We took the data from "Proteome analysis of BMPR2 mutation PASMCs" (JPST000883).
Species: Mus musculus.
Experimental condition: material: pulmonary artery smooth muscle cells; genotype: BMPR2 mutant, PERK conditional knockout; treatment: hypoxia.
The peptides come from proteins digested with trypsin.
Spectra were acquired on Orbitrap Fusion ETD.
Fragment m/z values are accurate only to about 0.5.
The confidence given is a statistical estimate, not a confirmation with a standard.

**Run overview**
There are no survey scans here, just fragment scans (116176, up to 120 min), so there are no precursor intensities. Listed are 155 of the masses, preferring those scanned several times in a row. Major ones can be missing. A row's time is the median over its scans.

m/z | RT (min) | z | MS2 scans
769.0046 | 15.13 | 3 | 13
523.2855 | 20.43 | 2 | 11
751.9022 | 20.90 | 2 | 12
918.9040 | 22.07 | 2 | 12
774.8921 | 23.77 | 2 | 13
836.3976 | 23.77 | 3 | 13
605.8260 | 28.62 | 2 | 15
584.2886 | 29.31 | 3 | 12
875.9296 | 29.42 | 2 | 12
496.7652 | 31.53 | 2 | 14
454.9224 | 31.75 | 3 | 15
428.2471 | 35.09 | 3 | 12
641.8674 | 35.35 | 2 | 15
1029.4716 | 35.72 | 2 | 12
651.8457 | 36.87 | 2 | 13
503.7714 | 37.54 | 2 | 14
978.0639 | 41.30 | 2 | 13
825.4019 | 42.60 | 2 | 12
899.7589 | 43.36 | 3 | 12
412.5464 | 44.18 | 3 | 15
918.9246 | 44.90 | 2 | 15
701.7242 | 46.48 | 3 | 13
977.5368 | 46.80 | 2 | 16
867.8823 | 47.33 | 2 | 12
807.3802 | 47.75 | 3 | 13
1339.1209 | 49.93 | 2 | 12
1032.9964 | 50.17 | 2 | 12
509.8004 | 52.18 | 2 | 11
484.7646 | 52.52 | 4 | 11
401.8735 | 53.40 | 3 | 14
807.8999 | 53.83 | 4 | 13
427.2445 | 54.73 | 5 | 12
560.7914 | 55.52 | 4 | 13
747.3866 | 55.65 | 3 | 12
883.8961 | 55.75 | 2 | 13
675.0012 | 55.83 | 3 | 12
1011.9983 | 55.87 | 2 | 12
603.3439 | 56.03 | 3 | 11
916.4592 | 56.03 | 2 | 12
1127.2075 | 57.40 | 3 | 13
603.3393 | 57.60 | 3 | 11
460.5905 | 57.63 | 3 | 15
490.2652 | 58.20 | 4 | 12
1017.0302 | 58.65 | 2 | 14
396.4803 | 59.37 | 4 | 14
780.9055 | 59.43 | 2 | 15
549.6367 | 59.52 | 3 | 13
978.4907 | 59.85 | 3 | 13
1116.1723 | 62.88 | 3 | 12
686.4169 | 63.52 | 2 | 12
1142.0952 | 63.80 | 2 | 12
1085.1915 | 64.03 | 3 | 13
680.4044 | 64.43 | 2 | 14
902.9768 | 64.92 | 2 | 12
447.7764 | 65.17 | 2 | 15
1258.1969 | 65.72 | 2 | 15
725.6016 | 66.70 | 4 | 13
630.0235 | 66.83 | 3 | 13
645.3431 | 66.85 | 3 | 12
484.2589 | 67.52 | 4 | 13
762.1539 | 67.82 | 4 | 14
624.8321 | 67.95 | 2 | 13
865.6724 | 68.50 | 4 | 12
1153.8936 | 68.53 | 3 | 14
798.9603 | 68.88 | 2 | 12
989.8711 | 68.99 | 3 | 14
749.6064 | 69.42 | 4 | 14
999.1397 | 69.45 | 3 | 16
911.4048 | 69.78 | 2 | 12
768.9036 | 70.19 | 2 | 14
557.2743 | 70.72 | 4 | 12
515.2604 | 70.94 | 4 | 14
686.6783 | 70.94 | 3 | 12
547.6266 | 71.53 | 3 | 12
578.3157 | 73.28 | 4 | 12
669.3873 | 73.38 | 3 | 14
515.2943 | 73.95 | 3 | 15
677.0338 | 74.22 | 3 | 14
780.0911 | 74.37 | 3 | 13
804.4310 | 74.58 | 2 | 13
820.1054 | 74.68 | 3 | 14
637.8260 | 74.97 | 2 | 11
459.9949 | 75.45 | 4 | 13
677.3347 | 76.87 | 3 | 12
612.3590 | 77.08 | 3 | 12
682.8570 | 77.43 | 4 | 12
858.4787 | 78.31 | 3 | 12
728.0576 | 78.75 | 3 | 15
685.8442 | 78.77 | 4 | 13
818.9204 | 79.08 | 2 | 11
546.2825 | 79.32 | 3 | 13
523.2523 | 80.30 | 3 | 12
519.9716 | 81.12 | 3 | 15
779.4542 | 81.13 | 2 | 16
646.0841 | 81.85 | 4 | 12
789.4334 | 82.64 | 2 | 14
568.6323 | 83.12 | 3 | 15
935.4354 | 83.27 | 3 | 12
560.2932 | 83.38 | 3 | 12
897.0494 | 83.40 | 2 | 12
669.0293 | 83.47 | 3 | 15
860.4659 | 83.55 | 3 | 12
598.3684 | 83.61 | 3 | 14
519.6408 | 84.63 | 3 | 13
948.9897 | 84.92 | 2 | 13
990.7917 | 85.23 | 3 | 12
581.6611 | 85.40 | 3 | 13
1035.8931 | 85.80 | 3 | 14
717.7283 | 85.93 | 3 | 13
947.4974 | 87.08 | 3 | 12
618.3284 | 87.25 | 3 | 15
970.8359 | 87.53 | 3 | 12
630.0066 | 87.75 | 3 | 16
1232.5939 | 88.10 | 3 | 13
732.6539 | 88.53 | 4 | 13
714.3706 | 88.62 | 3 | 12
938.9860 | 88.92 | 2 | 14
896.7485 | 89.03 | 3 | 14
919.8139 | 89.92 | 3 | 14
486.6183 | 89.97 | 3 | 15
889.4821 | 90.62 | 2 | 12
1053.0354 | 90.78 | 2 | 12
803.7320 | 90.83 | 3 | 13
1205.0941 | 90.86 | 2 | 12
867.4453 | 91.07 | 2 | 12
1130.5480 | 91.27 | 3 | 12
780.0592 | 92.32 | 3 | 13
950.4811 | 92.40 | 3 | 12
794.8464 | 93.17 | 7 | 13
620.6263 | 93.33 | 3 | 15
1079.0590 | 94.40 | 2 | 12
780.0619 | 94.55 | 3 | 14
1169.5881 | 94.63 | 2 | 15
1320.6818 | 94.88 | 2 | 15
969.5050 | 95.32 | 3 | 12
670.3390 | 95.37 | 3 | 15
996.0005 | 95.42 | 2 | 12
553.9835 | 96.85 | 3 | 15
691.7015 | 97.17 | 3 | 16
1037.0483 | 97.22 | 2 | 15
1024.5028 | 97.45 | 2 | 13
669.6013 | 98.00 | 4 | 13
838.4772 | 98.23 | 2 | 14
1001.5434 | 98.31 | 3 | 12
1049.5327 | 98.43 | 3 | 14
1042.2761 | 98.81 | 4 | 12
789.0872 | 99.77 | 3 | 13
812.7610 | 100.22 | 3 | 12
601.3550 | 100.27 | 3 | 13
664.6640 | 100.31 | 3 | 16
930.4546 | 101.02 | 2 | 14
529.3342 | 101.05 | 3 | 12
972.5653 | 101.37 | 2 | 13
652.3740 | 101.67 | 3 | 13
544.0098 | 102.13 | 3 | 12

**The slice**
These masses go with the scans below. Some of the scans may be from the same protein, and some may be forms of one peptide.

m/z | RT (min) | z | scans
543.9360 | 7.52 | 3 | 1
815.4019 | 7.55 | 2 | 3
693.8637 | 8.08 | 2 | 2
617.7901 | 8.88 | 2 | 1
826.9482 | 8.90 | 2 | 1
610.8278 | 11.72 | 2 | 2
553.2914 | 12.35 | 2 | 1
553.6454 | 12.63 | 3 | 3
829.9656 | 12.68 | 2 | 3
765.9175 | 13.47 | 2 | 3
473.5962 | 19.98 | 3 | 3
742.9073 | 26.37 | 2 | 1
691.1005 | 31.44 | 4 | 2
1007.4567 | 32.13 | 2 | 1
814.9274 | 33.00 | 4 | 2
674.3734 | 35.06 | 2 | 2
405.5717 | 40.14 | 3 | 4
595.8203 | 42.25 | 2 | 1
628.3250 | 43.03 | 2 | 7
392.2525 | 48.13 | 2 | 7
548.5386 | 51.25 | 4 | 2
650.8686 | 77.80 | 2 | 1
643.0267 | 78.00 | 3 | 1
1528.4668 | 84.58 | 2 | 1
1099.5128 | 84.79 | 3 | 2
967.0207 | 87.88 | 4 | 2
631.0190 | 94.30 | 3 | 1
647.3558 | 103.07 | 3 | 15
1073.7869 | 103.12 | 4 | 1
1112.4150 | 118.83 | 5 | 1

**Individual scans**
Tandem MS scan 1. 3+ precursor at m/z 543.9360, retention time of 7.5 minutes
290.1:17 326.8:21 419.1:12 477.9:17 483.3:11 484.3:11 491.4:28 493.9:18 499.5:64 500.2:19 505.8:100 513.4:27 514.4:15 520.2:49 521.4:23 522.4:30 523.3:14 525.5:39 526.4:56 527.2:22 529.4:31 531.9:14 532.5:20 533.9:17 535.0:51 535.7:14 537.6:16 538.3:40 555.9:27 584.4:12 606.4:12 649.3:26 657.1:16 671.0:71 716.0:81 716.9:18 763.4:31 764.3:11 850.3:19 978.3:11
Putative peptide: LRRPEGASNETERD - 0.99
Marked peaks:
671.0  b12^2
499.5  b13^3
520.2  y4
538.3  precursor-H2O^3
763.4  y6
491.4  b9^2
555.9  b10^2
649.3  y5
326.8  b5^2
850.3  y7
290.1  y2
606.4  b11^2
419.1  y3
764.3  y6 M+1
978.3  y9

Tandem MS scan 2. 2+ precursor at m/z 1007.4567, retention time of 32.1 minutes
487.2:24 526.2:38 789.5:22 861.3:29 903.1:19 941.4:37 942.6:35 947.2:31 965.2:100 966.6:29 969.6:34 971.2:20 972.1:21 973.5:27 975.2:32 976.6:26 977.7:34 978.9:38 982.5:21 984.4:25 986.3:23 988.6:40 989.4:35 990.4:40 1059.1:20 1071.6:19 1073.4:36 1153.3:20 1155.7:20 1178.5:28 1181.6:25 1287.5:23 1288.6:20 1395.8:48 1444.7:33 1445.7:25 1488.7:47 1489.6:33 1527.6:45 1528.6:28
Putative peptide: LSKEC(+57.02)VGSPDPDLEPGEAN - 0.60; or another sequence or form - 0.40
Marked peaks:
1527.6  b14
941.4  y9
1073.4  b10
861.3  b8
1528.6  b14 M+1
487.2  y5
1153.3  y11

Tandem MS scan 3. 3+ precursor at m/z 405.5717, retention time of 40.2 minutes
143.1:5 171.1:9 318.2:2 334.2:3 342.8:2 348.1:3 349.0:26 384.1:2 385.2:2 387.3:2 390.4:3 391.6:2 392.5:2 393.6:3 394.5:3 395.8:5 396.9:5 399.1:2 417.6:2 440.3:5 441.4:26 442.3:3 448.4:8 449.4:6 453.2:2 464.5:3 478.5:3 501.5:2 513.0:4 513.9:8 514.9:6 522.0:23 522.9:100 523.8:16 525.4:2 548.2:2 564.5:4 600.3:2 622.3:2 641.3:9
Putative peptide: unassigned

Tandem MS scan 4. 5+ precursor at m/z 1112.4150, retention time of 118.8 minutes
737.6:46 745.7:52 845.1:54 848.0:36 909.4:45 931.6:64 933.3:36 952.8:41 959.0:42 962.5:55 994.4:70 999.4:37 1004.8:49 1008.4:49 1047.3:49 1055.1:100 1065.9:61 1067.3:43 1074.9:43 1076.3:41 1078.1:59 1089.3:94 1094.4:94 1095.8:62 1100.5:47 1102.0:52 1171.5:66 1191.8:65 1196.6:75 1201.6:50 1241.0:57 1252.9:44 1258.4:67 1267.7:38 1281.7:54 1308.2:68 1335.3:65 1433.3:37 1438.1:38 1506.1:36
Putative peptide: unknown

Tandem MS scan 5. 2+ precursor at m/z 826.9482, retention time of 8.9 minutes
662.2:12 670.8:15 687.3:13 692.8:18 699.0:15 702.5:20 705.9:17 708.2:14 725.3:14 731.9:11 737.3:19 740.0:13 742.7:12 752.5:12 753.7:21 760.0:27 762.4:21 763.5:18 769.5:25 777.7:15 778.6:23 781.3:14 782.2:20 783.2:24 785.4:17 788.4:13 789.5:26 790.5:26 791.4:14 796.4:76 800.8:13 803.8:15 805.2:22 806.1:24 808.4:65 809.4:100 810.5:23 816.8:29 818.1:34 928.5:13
Putative peptide: LHHSHIAPLENKEK - 0.90
Marked peaks:
796.4  b7
818.1  precursor-H2O^2
725.3  b6
928.5  y8

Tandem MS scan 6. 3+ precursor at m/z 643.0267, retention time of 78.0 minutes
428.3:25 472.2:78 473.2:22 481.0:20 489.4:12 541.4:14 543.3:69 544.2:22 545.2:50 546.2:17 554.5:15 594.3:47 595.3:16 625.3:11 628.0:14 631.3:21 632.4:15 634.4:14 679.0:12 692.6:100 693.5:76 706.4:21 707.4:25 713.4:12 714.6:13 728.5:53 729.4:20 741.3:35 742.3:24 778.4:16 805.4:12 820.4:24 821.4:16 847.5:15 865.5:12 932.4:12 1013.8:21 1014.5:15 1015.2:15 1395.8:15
Putative peptide: LPNGLVIASLENYAPLSR - 0.90
Marked peaks:
692.6  b13^2
472.2  y4
543.3  y5
728.5  b14^2
545.2  b11-H2O^2
594.3  b6
707.4  b7
820.4  y7
473.2  y4 M+1
544.2  y5 M+1
706.4  y6
481.0  b10-H2O^2
821.4  y7 M+1
778.4  b8
595.3  b6 M+1
847.5  b9-H2O
554.5  b11^2
865.5  b9
932.4  y8-NH3

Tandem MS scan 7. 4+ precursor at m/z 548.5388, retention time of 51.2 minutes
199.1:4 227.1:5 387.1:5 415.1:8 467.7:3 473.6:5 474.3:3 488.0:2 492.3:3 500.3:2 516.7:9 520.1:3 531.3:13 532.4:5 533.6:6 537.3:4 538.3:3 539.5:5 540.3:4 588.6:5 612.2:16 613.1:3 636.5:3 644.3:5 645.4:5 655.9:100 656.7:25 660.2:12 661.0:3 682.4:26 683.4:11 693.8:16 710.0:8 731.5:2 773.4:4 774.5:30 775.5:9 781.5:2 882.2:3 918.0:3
Putative peptide: (+42.01)-RC(+57.02)TGQAGPQLRALAGPGWPR - 0.90
Marked peaks:
612.2  y5
710.0  y13^2
387.1  b7^2
199.1  b1
773.4  b7
613.1  y5 M+1

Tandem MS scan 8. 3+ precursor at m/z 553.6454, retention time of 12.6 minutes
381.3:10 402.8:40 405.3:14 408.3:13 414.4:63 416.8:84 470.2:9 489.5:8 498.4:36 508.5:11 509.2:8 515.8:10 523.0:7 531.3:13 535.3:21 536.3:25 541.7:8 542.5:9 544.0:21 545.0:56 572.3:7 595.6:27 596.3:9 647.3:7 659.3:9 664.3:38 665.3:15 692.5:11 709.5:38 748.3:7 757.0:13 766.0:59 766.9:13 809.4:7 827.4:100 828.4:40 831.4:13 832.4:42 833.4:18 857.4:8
Putative peptide: KLLDGHPAPASPAKEK - 0.99
Marked peaks:
827.4  y8
416.8  b8^2
414.4  y8^2
766.0  y15^2
832.4  b8
828.4  y8 M+1
709.5  y14^2
664.3  b6
498.4  y10^2
595.6  y12^2
535.3  b11-H2O^2
833.4  b8 M+1
665.3  b6 M+1
405.3  y8-H2O^2
757.0  b15^2 or y15-H2O^2
692.5  b14^2
381.3  b7^2
470.2  b4
659.3  y6
489.5  y10-H2O^2
809.4  y8-H2O
647.3  b6-NH3
572.3  y5

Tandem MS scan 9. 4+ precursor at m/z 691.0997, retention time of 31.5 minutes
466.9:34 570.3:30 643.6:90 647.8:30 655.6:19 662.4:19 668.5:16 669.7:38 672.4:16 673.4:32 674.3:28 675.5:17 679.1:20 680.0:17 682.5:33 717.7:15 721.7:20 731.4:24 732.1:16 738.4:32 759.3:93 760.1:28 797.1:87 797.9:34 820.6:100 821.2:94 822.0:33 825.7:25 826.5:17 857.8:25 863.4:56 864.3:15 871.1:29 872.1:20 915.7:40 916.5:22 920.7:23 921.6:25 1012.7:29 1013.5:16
Putative peptide: SSQALNEEESERKLLDGHPAPASPAK - 0.90
Marked peaks:
820.6  y23^3
759.3  y21^3
797.1  y22^3
863.4  y24^3
915.7  b16^2
466.9  y10^2
738.4  y8
570.3  y6
1012.7  b18^2

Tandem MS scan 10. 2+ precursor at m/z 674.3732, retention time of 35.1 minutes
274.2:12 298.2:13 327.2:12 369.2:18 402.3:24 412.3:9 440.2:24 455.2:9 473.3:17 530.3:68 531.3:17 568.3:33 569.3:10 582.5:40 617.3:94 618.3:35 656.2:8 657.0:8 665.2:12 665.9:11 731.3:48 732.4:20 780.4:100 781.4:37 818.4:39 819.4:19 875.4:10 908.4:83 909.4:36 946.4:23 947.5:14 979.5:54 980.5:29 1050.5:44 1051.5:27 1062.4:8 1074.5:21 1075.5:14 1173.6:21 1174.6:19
Putative peptide: ALIAAQYSGAQVR - 0.99
Marked peaks:
780.4  y7
617.3  y6
908.4  y8
530.3  y5
979.5  y9
731.3  b7
1050.5  y10
582.5  y11^2
818.4  b8
781.4  y7 M+1
909.4  y8 M+1
618.3  y6 M+1
568.3  b6
980.5  y9 M+1
1051.5  y10 M+1
440.2  b5
402.3  y3
946.4  b10
1173.6  b12
1074.5  b11
732.4  b7 M+1
819.4  b8 M+1
1174.6  b12 M+1
369.2  b4
473.3  y4
531.3  y5 M+1
1075.5  b11 M+1
947.5  b10 M+1
298.2  b3
665.2  precursor-H2O^2
274.2  y2
569.3  b6 M+1
875.4  b9
412.3  a5
455.2  y4-H2O

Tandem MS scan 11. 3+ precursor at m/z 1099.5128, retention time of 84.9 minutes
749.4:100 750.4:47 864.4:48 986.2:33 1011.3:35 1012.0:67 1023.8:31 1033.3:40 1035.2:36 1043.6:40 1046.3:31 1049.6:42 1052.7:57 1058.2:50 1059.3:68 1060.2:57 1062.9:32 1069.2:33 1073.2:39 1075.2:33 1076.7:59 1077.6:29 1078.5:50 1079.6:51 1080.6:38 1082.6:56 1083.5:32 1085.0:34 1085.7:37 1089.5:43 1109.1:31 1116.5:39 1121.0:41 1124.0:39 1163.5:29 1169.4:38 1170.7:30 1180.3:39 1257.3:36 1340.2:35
Putative peptide: QTSVPYYVEIFSTC(+57.02)NPLQSSMDPGYGTVR - 0.60; or another sequence or form - 0.40
Marked peaks:
749.4  y7
1059.3  y19^2
1082.6  y10
864.4  y8
750.4  y7 M+1
1180.3  y21^2
1169.4  y11
1083.5  y10 M+1
1163.5  b10-NH3

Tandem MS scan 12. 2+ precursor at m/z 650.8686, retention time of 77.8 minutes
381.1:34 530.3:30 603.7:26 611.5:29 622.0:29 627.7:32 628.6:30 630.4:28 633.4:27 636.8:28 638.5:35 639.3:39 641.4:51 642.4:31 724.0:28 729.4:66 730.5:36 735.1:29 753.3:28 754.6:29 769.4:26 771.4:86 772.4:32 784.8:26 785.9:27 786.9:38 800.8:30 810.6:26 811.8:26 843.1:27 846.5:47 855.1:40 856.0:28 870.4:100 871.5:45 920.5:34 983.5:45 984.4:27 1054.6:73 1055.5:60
Putative peptide: VFALVNYISFK - 0.99
Marked peaks:
870.4  y7
771.4  y6
1054.6  y9
1055.5  y9 M+1
871.5  y7 M+1
983.5  y8
920.5  b8
381.1  y3
772.4  y6 M+1
530.3  b5
753.3  y6-H2O
984.4  y8 M+1

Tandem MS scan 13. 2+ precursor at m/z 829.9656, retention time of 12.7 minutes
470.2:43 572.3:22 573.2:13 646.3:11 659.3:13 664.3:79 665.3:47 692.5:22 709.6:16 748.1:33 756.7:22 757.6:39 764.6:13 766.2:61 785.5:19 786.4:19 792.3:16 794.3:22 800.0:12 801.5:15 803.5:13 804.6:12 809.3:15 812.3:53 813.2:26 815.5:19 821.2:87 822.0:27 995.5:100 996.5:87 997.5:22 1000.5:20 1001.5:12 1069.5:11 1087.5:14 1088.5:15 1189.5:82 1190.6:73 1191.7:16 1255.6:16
Same neutral mass as scan 8, at another charge and at about the same time. Shared peaks include scan 8's b4, b6, b14^2, y5, y6 and y15^2.
Putative peptide: KLLDGHPAPASPAKEK - 0.99
Marked peaks:
995.5  y10
821.2  precursor-H2O^2
1189.5  y12
664.3  b6
1190.6  y12 M+1
766.2  y15^2
470.2  b4
572.3  y5
692.5  b14^2
1000.5  b10
1255.6  b13
1087.5  b11
659.3  y6
1001.5  b10 M+1
646.3  b6-H2O
1069.5  b11-H2O

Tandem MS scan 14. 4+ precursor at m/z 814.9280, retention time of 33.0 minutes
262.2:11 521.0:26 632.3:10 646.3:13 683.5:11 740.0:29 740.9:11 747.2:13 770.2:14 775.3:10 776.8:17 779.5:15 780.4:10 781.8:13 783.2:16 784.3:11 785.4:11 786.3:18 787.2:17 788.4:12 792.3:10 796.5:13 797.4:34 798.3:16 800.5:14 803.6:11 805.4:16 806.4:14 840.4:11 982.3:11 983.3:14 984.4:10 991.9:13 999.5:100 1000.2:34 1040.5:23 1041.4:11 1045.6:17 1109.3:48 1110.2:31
Putative peptide: KRPEVTEPEEVASEEKLHKPPVDVGVDSR - 0.90
Marked peaks:
999.5  b27^3
1109.3  b19^2
740.0  b19^3
521.0  y10^2
1040.5  y10
747.2  y7
262.2  y2
1041.4  y10 M+1
982.3  y18^2
840.4  b7
632.3  y6

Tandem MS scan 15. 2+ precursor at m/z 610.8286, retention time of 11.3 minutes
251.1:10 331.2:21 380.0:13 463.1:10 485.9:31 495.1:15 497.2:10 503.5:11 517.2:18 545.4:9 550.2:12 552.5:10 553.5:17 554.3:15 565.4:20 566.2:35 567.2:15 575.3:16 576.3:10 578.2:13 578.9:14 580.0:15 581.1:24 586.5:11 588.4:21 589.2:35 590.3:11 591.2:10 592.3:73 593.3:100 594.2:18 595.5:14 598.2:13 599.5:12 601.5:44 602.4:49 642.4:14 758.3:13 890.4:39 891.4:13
Putative peptide: IHPDGRVDGVR - 0.99
Marked peaks:
601.5  precursor-H2O^2
890.4  b8
485.9  y9^2
331.2  y3
891.4  b8 M+1
758.3  y7 or b7-NH3
251.1  b2
463.1  b4
545.4  y5

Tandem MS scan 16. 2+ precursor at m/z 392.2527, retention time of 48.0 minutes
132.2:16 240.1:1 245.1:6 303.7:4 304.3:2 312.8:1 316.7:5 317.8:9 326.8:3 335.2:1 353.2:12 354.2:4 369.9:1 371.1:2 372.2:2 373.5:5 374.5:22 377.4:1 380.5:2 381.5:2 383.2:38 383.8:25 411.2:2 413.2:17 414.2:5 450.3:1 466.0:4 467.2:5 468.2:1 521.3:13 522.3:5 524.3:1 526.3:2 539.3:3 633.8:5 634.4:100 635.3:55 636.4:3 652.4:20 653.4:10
Putative peptide: EKIPAIL - 0.99
Marked peaks:
634.4  b6-H2O
635.3  b6-H2O M+1
383.2  precursor-H2O^2
652.4  b6
413.2  y4
132.2  y1
521.3  b5-H2O
353.2  b3-H2O
653.4  b6 M+1
317.8  b6-H2O^2
245.1  y2
414.2  y4 M+1
539.3  b5
371.1  b3
526.3  y5

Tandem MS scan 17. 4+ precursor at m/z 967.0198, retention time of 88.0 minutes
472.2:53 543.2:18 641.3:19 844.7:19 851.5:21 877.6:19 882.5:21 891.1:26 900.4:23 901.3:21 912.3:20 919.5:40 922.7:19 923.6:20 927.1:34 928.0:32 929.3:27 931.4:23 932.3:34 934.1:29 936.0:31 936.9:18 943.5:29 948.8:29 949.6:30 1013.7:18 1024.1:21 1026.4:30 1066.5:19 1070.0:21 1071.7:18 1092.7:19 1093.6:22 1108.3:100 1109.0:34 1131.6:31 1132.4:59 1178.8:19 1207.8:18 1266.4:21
Putative peptide: TSAAPGGVPLQPQDLEFTKLPNGLVIASLENYAPLSR isolated at M+1 - 0.85; or another sequence or form - 0.15
Marked peaks:
472.2  y4
1131.6  b22^2
949.6  y8
1026.4  b20^2
851.5  b10
1266.4  b25^2
1178.8  y33^3
641.3  b8
1207.8  b24-H2O^2 or y22-H2O^2
543.2  y5

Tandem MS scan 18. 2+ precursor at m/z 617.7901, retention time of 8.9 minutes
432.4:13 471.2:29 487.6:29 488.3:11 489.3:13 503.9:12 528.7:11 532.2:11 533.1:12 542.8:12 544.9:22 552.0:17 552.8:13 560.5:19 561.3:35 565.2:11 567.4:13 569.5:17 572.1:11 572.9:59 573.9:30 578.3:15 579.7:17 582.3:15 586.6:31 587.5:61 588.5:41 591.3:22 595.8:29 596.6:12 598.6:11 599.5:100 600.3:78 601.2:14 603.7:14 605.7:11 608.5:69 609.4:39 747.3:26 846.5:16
Putative peptide: MEVQGEEEKR - 0.98
Marked peaks:
608.5  precursor-H2O^2
561.3  y4
471.2  b4-NH3
747.3  y6
432.4  y3
488.3  b4

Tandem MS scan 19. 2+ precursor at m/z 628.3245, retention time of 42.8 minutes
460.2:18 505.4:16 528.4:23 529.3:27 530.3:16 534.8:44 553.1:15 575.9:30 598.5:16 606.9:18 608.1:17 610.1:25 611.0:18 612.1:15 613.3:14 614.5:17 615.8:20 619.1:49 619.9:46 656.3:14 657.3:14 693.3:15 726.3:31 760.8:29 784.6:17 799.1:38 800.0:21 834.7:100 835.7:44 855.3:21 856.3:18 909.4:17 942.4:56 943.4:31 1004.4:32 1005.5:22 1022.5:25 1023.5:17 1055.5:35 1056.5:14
Putative peptide: LSISETYDLKS - 0.99
Marked peaks:
942.4  y8
619.1  precursor-H2O^2
1055.5  y9
1004.4  b9-H2O
726.3  y6
943.4  y8 M+1
575.9  b10^2
1022.5  b9
528.4  y9^2
1005.5  b9-H2O M+1
855.3  y7
909.4  b8
1023.5  b9 M+1
1056.5  y9 M+1

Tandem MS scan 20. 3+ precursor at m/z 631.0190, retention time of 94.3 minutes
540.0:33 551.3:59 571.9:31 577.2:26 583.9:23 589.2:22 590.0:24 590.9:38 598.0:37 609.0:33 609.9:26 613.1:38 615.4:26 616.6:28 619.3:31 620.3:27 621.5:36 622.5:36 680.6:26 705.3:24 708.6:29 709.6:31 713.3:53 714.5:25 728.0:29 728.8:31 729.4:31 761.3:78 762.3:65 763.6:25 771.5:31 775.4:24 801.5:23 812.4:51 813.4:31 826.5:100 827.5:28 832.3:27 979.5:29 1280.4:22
Putative peptide: SLSLPALRPSGAGPPVSER - 0.45; or another sequence or form - 0.55
Marked peaks:
551.3  b6-H2O
812.4  y8
813.4  y8 M+1

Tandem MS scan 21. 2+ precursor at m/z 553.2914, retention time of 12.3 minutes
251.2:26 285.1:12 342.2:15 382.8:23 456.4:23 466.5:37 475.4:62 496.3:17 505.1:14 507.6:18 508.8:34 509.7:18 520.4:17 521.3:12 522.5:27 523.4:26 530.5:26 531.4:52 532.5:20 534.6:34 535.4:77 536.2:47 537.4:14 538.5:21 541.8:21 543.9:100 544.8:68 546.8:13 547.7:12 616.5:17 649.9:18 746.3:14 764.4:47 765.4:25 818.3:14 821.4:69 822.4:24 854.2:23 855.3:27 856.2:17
Putative peptide: QRDPSSFLR - 0.95
Marked peaks:
543.9  precursor-H2O^2
821.4  y7
466.5  b8^2
522.5  y4
822.4  y7 M+1
818.3  b7
285.1  b2

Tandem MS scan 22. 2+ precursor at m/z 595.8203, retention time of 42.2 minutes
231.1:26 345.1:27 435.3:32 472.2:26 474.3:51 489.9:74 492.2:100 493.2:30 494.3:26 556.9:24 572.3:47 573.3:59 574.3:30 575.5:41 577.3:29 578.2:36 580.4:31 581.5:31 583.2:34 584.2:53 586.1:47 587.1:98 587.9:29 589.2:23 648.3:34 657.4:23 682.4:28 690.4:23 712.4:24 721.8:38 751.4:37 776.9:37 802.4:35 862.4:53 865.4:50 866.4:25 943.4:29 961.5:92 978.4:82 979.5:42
Putative peptide: LVLNC(+57.02)VGPYR - 0.90
Marked peaks:
492.2  y4
587.1  precursor-H2O^2
978.4  y8
489.9  y8^2
474.3  y4-H2O
865.4  y7
979.5  y8 M+1
751.4  y6
435.3  y3
493.2  y4 M+1
682.4  b6-NH3
866.4  y7 M+1

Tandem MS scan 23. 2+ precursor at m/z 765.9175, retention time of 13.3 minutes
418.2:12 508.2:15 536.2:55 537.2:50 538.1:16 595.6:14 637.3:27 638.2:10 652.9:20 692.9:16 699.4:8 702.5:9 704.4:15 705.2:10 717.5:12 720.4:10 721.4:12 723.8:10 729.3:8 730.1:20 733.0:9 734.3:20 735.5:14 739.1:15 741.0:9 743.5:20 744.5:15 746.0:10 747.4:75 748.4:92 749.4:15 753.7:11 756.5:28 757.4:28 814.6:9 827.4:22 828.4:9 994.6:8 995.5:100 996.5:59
Against scan 8, the neutral mass is about 128.09 Da lighter. Shared peaks include that scan's y8. Moved by the same mass: scan 8's b6 to 536.2 (b5 here), b8 to 704.4 (b7 here).
Putative peptide: LLDGHPAPASPAKEK - 0.90
Marked peaks:
995.5  y10
996.5  y10 M+1
536.2  b5
827.4  y8
652.9  y13^2
508.2  a5
704.4  b7
828.4  y8 M+1

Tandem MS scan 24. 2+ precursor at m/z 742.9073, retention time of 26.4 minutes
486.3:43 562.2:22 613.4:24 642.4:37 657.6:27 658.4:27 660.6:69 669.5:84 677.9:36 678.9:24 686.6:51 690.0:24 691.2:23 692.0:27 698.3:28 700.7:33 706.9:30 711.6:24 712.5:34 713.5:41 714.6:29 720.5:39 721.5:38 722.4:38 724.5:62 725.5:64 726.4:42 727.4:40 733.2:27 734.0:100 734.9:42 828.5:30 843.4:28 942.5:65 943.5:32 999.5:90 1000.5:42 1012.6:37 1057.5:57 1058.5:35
Putative peptide: IGGTVDNSVRPKLE - 0.99
Marked peaks:
734.0  precursor-H2O^2
999.5  b10
942.5  y8
1057.5  y9
686.6  y13^2
486.3  y4
1000.5  b10 M+1
642.4  y5
1058.5  y9 M+1
943.5  y8 M+1
828.5  y7
843.4  b9
658.4  y12^2

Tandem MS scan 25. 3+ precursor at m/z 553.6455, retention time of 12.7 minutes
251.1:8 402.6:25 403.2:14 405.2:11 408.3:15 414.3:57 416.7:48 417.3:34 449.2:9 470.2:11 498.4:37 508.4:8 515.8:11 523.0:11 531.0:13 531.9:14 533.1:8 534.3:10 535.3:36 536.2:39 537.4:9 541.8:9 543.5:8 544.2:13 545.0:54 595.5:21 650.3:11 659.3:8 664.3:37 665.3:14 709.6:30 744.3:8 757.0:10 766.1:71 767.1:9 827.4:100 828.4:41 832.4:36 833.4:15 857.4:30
The same precursor as scan 8 and at about the same time. Shared peaks include scan 8's b8^2, y6, y8, y8^2, y10^2, y12^2, y14^2 and y15^2.
Putative peptide: KLLDGHPAPASPAKEK - 0.99
Marked peaks:
827.4  y8
766.1  y15^2
414.3  y8^2
416.7  b8^2
828.4  y8 M+1
664.3  b6
498.4  y10^2
832.4  b8
709.6  y14^2
595.5  y12^2
833.4  b8 M+1
665.3  b6 M+1
544.2  b11^2
470.2  b4
405.2  y8-H2O^2
757.0  b15^2 or y15-H2O^2
744.3  b7-NH3
659.3  y6

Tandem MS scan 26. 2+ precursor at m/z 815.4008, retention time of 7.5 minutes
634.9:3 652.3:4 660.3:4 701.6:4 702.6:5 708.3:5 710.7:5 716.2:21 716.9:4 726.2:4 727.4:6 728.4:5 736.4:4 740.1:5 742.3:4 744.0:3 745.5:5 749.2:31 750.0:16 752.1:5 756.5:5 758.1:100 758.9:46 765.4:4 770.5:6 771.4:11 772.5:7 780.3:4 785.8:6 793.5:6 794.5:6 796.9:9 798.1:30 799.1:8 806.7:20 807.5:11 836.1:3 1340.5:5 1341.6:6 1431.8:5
Putative peptide: LRRPEGASNETERD - 0.90
Marked peaks:
749.2  b13^2
806.7  precursor-H2O^2
1340.5  b12
652.3  b5
780.3  b7

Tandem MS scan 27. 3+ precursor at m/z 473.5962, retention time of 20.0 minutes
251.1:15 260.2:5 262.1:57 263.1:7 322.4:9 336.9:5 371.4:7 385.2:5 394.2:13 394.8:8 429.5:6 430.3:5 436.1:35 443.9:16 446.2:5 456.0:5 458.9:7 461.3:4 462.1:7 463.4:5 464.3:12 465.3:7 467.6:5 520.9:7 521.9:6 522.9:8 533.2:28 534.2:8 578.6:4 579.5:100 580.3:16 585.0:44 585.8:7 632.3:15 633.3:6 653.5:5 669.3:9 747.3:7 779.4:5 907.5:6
Relative to scan 14, this peptide measures about 1837.92 Da lighter. Recurring here: that scan's y2, y6, y7 and y10^2.
Putative peptide: LHKPPVDVGVDSR - 0.99
Marked peaks:
579.5  b11^2
262.1  y2
585.0  y11^2
436.1  y12^3
533.2  y5
443.9  b8^2
251.1  b2
632.3  y6
394.2  b7^2
534.2  y5 M+1
520.9  y10^2
747.3  y7
633.3  y6 M+1
336.9  b6^2
653.5  y12^2

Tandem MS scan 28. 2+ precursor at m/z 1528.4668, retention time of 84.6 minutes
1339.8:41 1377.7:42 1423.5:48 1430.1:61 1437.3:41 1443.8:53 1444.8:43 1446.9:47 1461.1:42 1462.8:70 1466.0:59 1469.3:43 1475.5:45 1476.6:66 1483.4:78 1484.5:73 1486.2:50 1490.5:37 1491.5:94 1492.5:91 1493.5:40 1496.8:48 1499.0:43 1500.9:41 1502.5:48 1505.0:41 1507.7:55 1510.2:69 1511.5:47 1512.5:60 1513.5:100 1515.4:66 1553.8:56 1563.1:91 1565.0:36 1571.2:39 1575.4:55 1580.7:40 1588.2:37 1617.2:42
Putative peptide: no reliable match

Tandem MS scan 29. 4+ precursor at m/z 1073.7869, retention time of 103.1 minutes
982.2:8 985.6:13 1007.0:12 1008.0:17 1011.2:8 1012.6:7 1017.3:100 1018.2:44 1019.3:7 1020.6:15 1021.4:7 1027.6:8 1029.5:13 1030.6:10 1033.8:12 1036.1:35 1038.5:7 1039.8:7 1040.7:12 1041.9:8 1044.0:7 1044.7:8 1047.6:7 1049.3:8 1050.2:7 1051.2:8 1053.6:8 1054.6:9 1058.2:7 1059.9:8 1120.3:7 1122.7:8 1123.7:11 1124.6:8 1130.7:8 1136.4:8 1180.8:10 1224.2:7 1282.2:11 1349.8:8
Putative peptide: GSTPEAAAQVVQWVSFADSDIVPPASTWVFPTLGIMHHNK isolated at M+1 - 0.35; or GSTPEAAAQVVQWVSFADSDIVPPASTWVFPTLGIMHHN(+0.98)K - 0.10; or GSTPEAAAQ(+0.98)VVQWVSFADSDIVPPASTWVFPTLGIMHHNK - 0.05; or another sequence or form - 0.50
Marked peaks (top candidate):
1017.3  y18^2
1180.8  y21^2
1224.2  y22^2

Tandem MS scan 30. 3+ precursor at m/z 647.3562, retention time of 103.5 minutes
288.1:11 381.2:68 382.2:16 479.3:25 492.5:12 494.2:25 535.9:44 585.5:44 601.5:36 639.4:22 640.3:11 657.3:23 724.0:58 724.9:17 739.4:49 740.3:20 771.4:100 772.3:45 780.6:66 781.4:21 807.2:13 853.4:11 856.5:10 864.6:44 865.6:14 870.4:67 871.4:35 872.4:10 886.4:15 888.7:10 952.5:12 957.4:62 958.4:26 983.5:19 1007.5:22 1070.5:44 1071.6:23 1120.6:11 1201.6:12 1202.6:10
Compared with scan 12, the neutral mass is about 639.32 Da heavier. The peaks in common include that scan's y3, y6, y7 and y8.
Putative peptide: VLDPNTVFALVNYISFK - 0.99
Marked peaks:
771.4  y6
381.2  y3
870.4  y7
780.6  b14^2
957.4  b9
724.0  b13^2
739.4  b7
772.3  y6 M+1
535.9  b10^2
864.6  y15^2
1070.5  b10
585.5  b11^2
601.5  y10^2
871.4  y7 M+1
958.4  b9 M+1
479.3  b9^2
494.2  y4
1071.6  b10 M+1
657.3  y5
639.4  y5-H2O
740.3  b7 M+1
983.5  y8
382.2  y3 M+1
886.4  b8
807.2  y14^2
492.5  y8^2
1201.6  y10
853.4  y7-NH3
1202.6  y10 M+1
888.7  b16-H2O^2

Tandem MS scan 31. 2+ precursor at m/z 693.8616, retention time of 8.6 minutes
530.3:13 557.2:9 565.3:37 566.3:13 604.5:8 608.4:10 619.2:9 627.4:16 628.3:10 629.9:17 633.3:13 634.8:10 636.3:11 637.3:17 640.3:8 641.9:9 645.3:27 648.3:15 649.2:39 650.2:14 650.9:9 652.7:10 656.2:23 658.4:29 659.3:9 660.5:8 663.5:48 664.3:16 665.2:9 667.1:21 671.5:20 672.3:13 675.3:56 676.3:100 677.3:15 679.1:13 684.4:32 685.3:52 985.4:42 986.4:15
Putative peptide: C(+57.02)IKPNEDKVAGR - 0.90
Marked peaks:
985.4  y9
684.4  precursor-H2O^2
645.3  y6
986.4  y9 M+1
530.3  y5

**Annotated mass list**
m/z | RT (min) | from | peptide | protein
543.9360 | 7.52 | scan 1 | LRRPEGASNETERD | Pex14
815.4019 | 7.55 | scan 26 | LRRPEGASNETERD | Pex14
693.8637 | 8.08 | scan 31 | C(+57.02)IKPNEDKVAGR | Myo1g
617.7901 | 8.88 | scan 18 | MEVQGEEEKR | Pex14
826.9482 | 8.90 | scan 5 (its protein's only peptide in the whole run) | LHHSHIAPLENKEK | Pmepa1 (rests on one peptide)
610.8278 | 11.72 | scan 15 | IHPDGRVDGVR | Fgf2
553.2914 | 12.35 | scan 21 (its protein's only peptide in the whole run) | QRDPSSFLR | Itga10 (rests on one peptide)
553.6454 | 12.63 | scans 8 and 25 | KLLDGHPAPASPAKEK | Tmem176b
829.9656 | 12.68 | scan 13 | KLLDGHPAPASPAKEK | Tmem176b
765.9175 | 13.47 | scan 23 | LLDGHPAPASPAKEK | Tmem176b
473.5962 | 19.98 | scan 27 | LHKPPVDVGVDSR | Slc16a3
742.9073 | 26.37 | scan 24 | IGGTVDNSVRPKLE | Ano6
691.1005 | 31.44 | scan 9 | SSQALNEEESERKLLDGHPAPASPAK | Tmem176b
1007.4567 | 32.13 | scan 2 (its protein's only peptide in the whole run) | LSKEC(+57.02)VGSPDPDLEPGEAN (uncertain) | Gripap1, if the peptide is right (rests on one peptide)
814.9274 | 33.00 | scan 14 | KRPEVTEPEEVASEEKLHKPPVDVGVDSR | Slc16a3
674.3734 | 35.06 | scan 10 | ALIAAQYSGAQVR | Eef1g
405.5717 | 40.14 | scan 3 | unknown | -
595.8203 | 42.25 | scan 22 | LVLNC(+57.02)VGPYR | Sccpdh
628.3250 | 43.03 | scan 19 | LSISETYDLKS | SERPINA1 of Bos taurus, a contaminant
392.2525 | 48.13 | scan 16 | EKIPAIL | Tmem176b
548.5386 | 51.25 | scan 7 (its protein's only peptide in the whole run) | (+42.01)-RC(+57.02)TGQAGPQLRALAGPGWPR | Uncharacterized protein (Q9D5G1) (rests on one peptide)
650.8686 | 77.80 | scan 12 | VFALVNYISFK | SERPINA1 of Bos taurus, a contaminant
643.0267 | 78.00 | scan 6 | LPNGLVIASLENYAPLSR | Uqcrc2
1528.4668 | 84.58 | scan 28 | unknown | -
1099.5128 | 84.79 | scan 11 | QTSVPYYVEIFSTC(+57.02)NPLQSSMDPGYGTVR (uncertain) | Tmem176b, if the peptide is right
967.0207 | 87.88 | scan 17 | TSAAPGGVPLQPQDLEFTKLPNGLVIASLENYAPLSR isolated at M+1 | Uqcrc2
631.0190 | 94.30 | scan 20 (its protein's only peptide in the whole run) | SLSLPALRPSGAGPPVSER (only a guess) | Plekhg5, if the peptide is right (rests on one peptide)
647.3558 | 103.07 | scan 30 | VLDPNTVFALVNYISFK | SERPINA1 of Bos taurus, a contaminant
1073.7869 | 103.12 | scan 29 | GSTPEAAAQVVQWVSFADSDIVPPASTWVFPTLGIMHHNK isolated at M+1 (only a guess) | Eef1g, if the peptide is right
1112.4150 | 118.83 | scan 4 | unknown | -

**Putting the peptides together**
- Scans 1, 18 and 26: 2 peptides of Peroxisomal membrane protein PEX14 (Pex14, Q9R0A0). These scans cover residues 311-320 and 363-376 of its 376 residues.
- Scans 6 and 17: 2 peptides of Cytochrome b-c1 complex subunit 2, mitochondrial (Uqcrc2, Q9DB77). These scans cover residues 24-60 of its 453 residues.
- Scans 8, 9, 13, 16, 23 and 25: 4 peptides of Transmembrane protein 176B (Tmem176b, Q9R1Q6). These scans cover residues 231-263 of its 263 residues. Scan 11 may belong here too.
- Scans 12, 19 and 30: 3 peptides of Alpha-1-antiproteinase (SERPINA1, P34955, Bos taurus), a common contaminant. These scans cover residues 197-213 and 313-323 of its 416 residues.
- Scans 14 and 27: 2 peptides of Monocarboxylate transporter 4 (Slc16a3, P57787). These scans cover residues 418-446 of its 470 residues.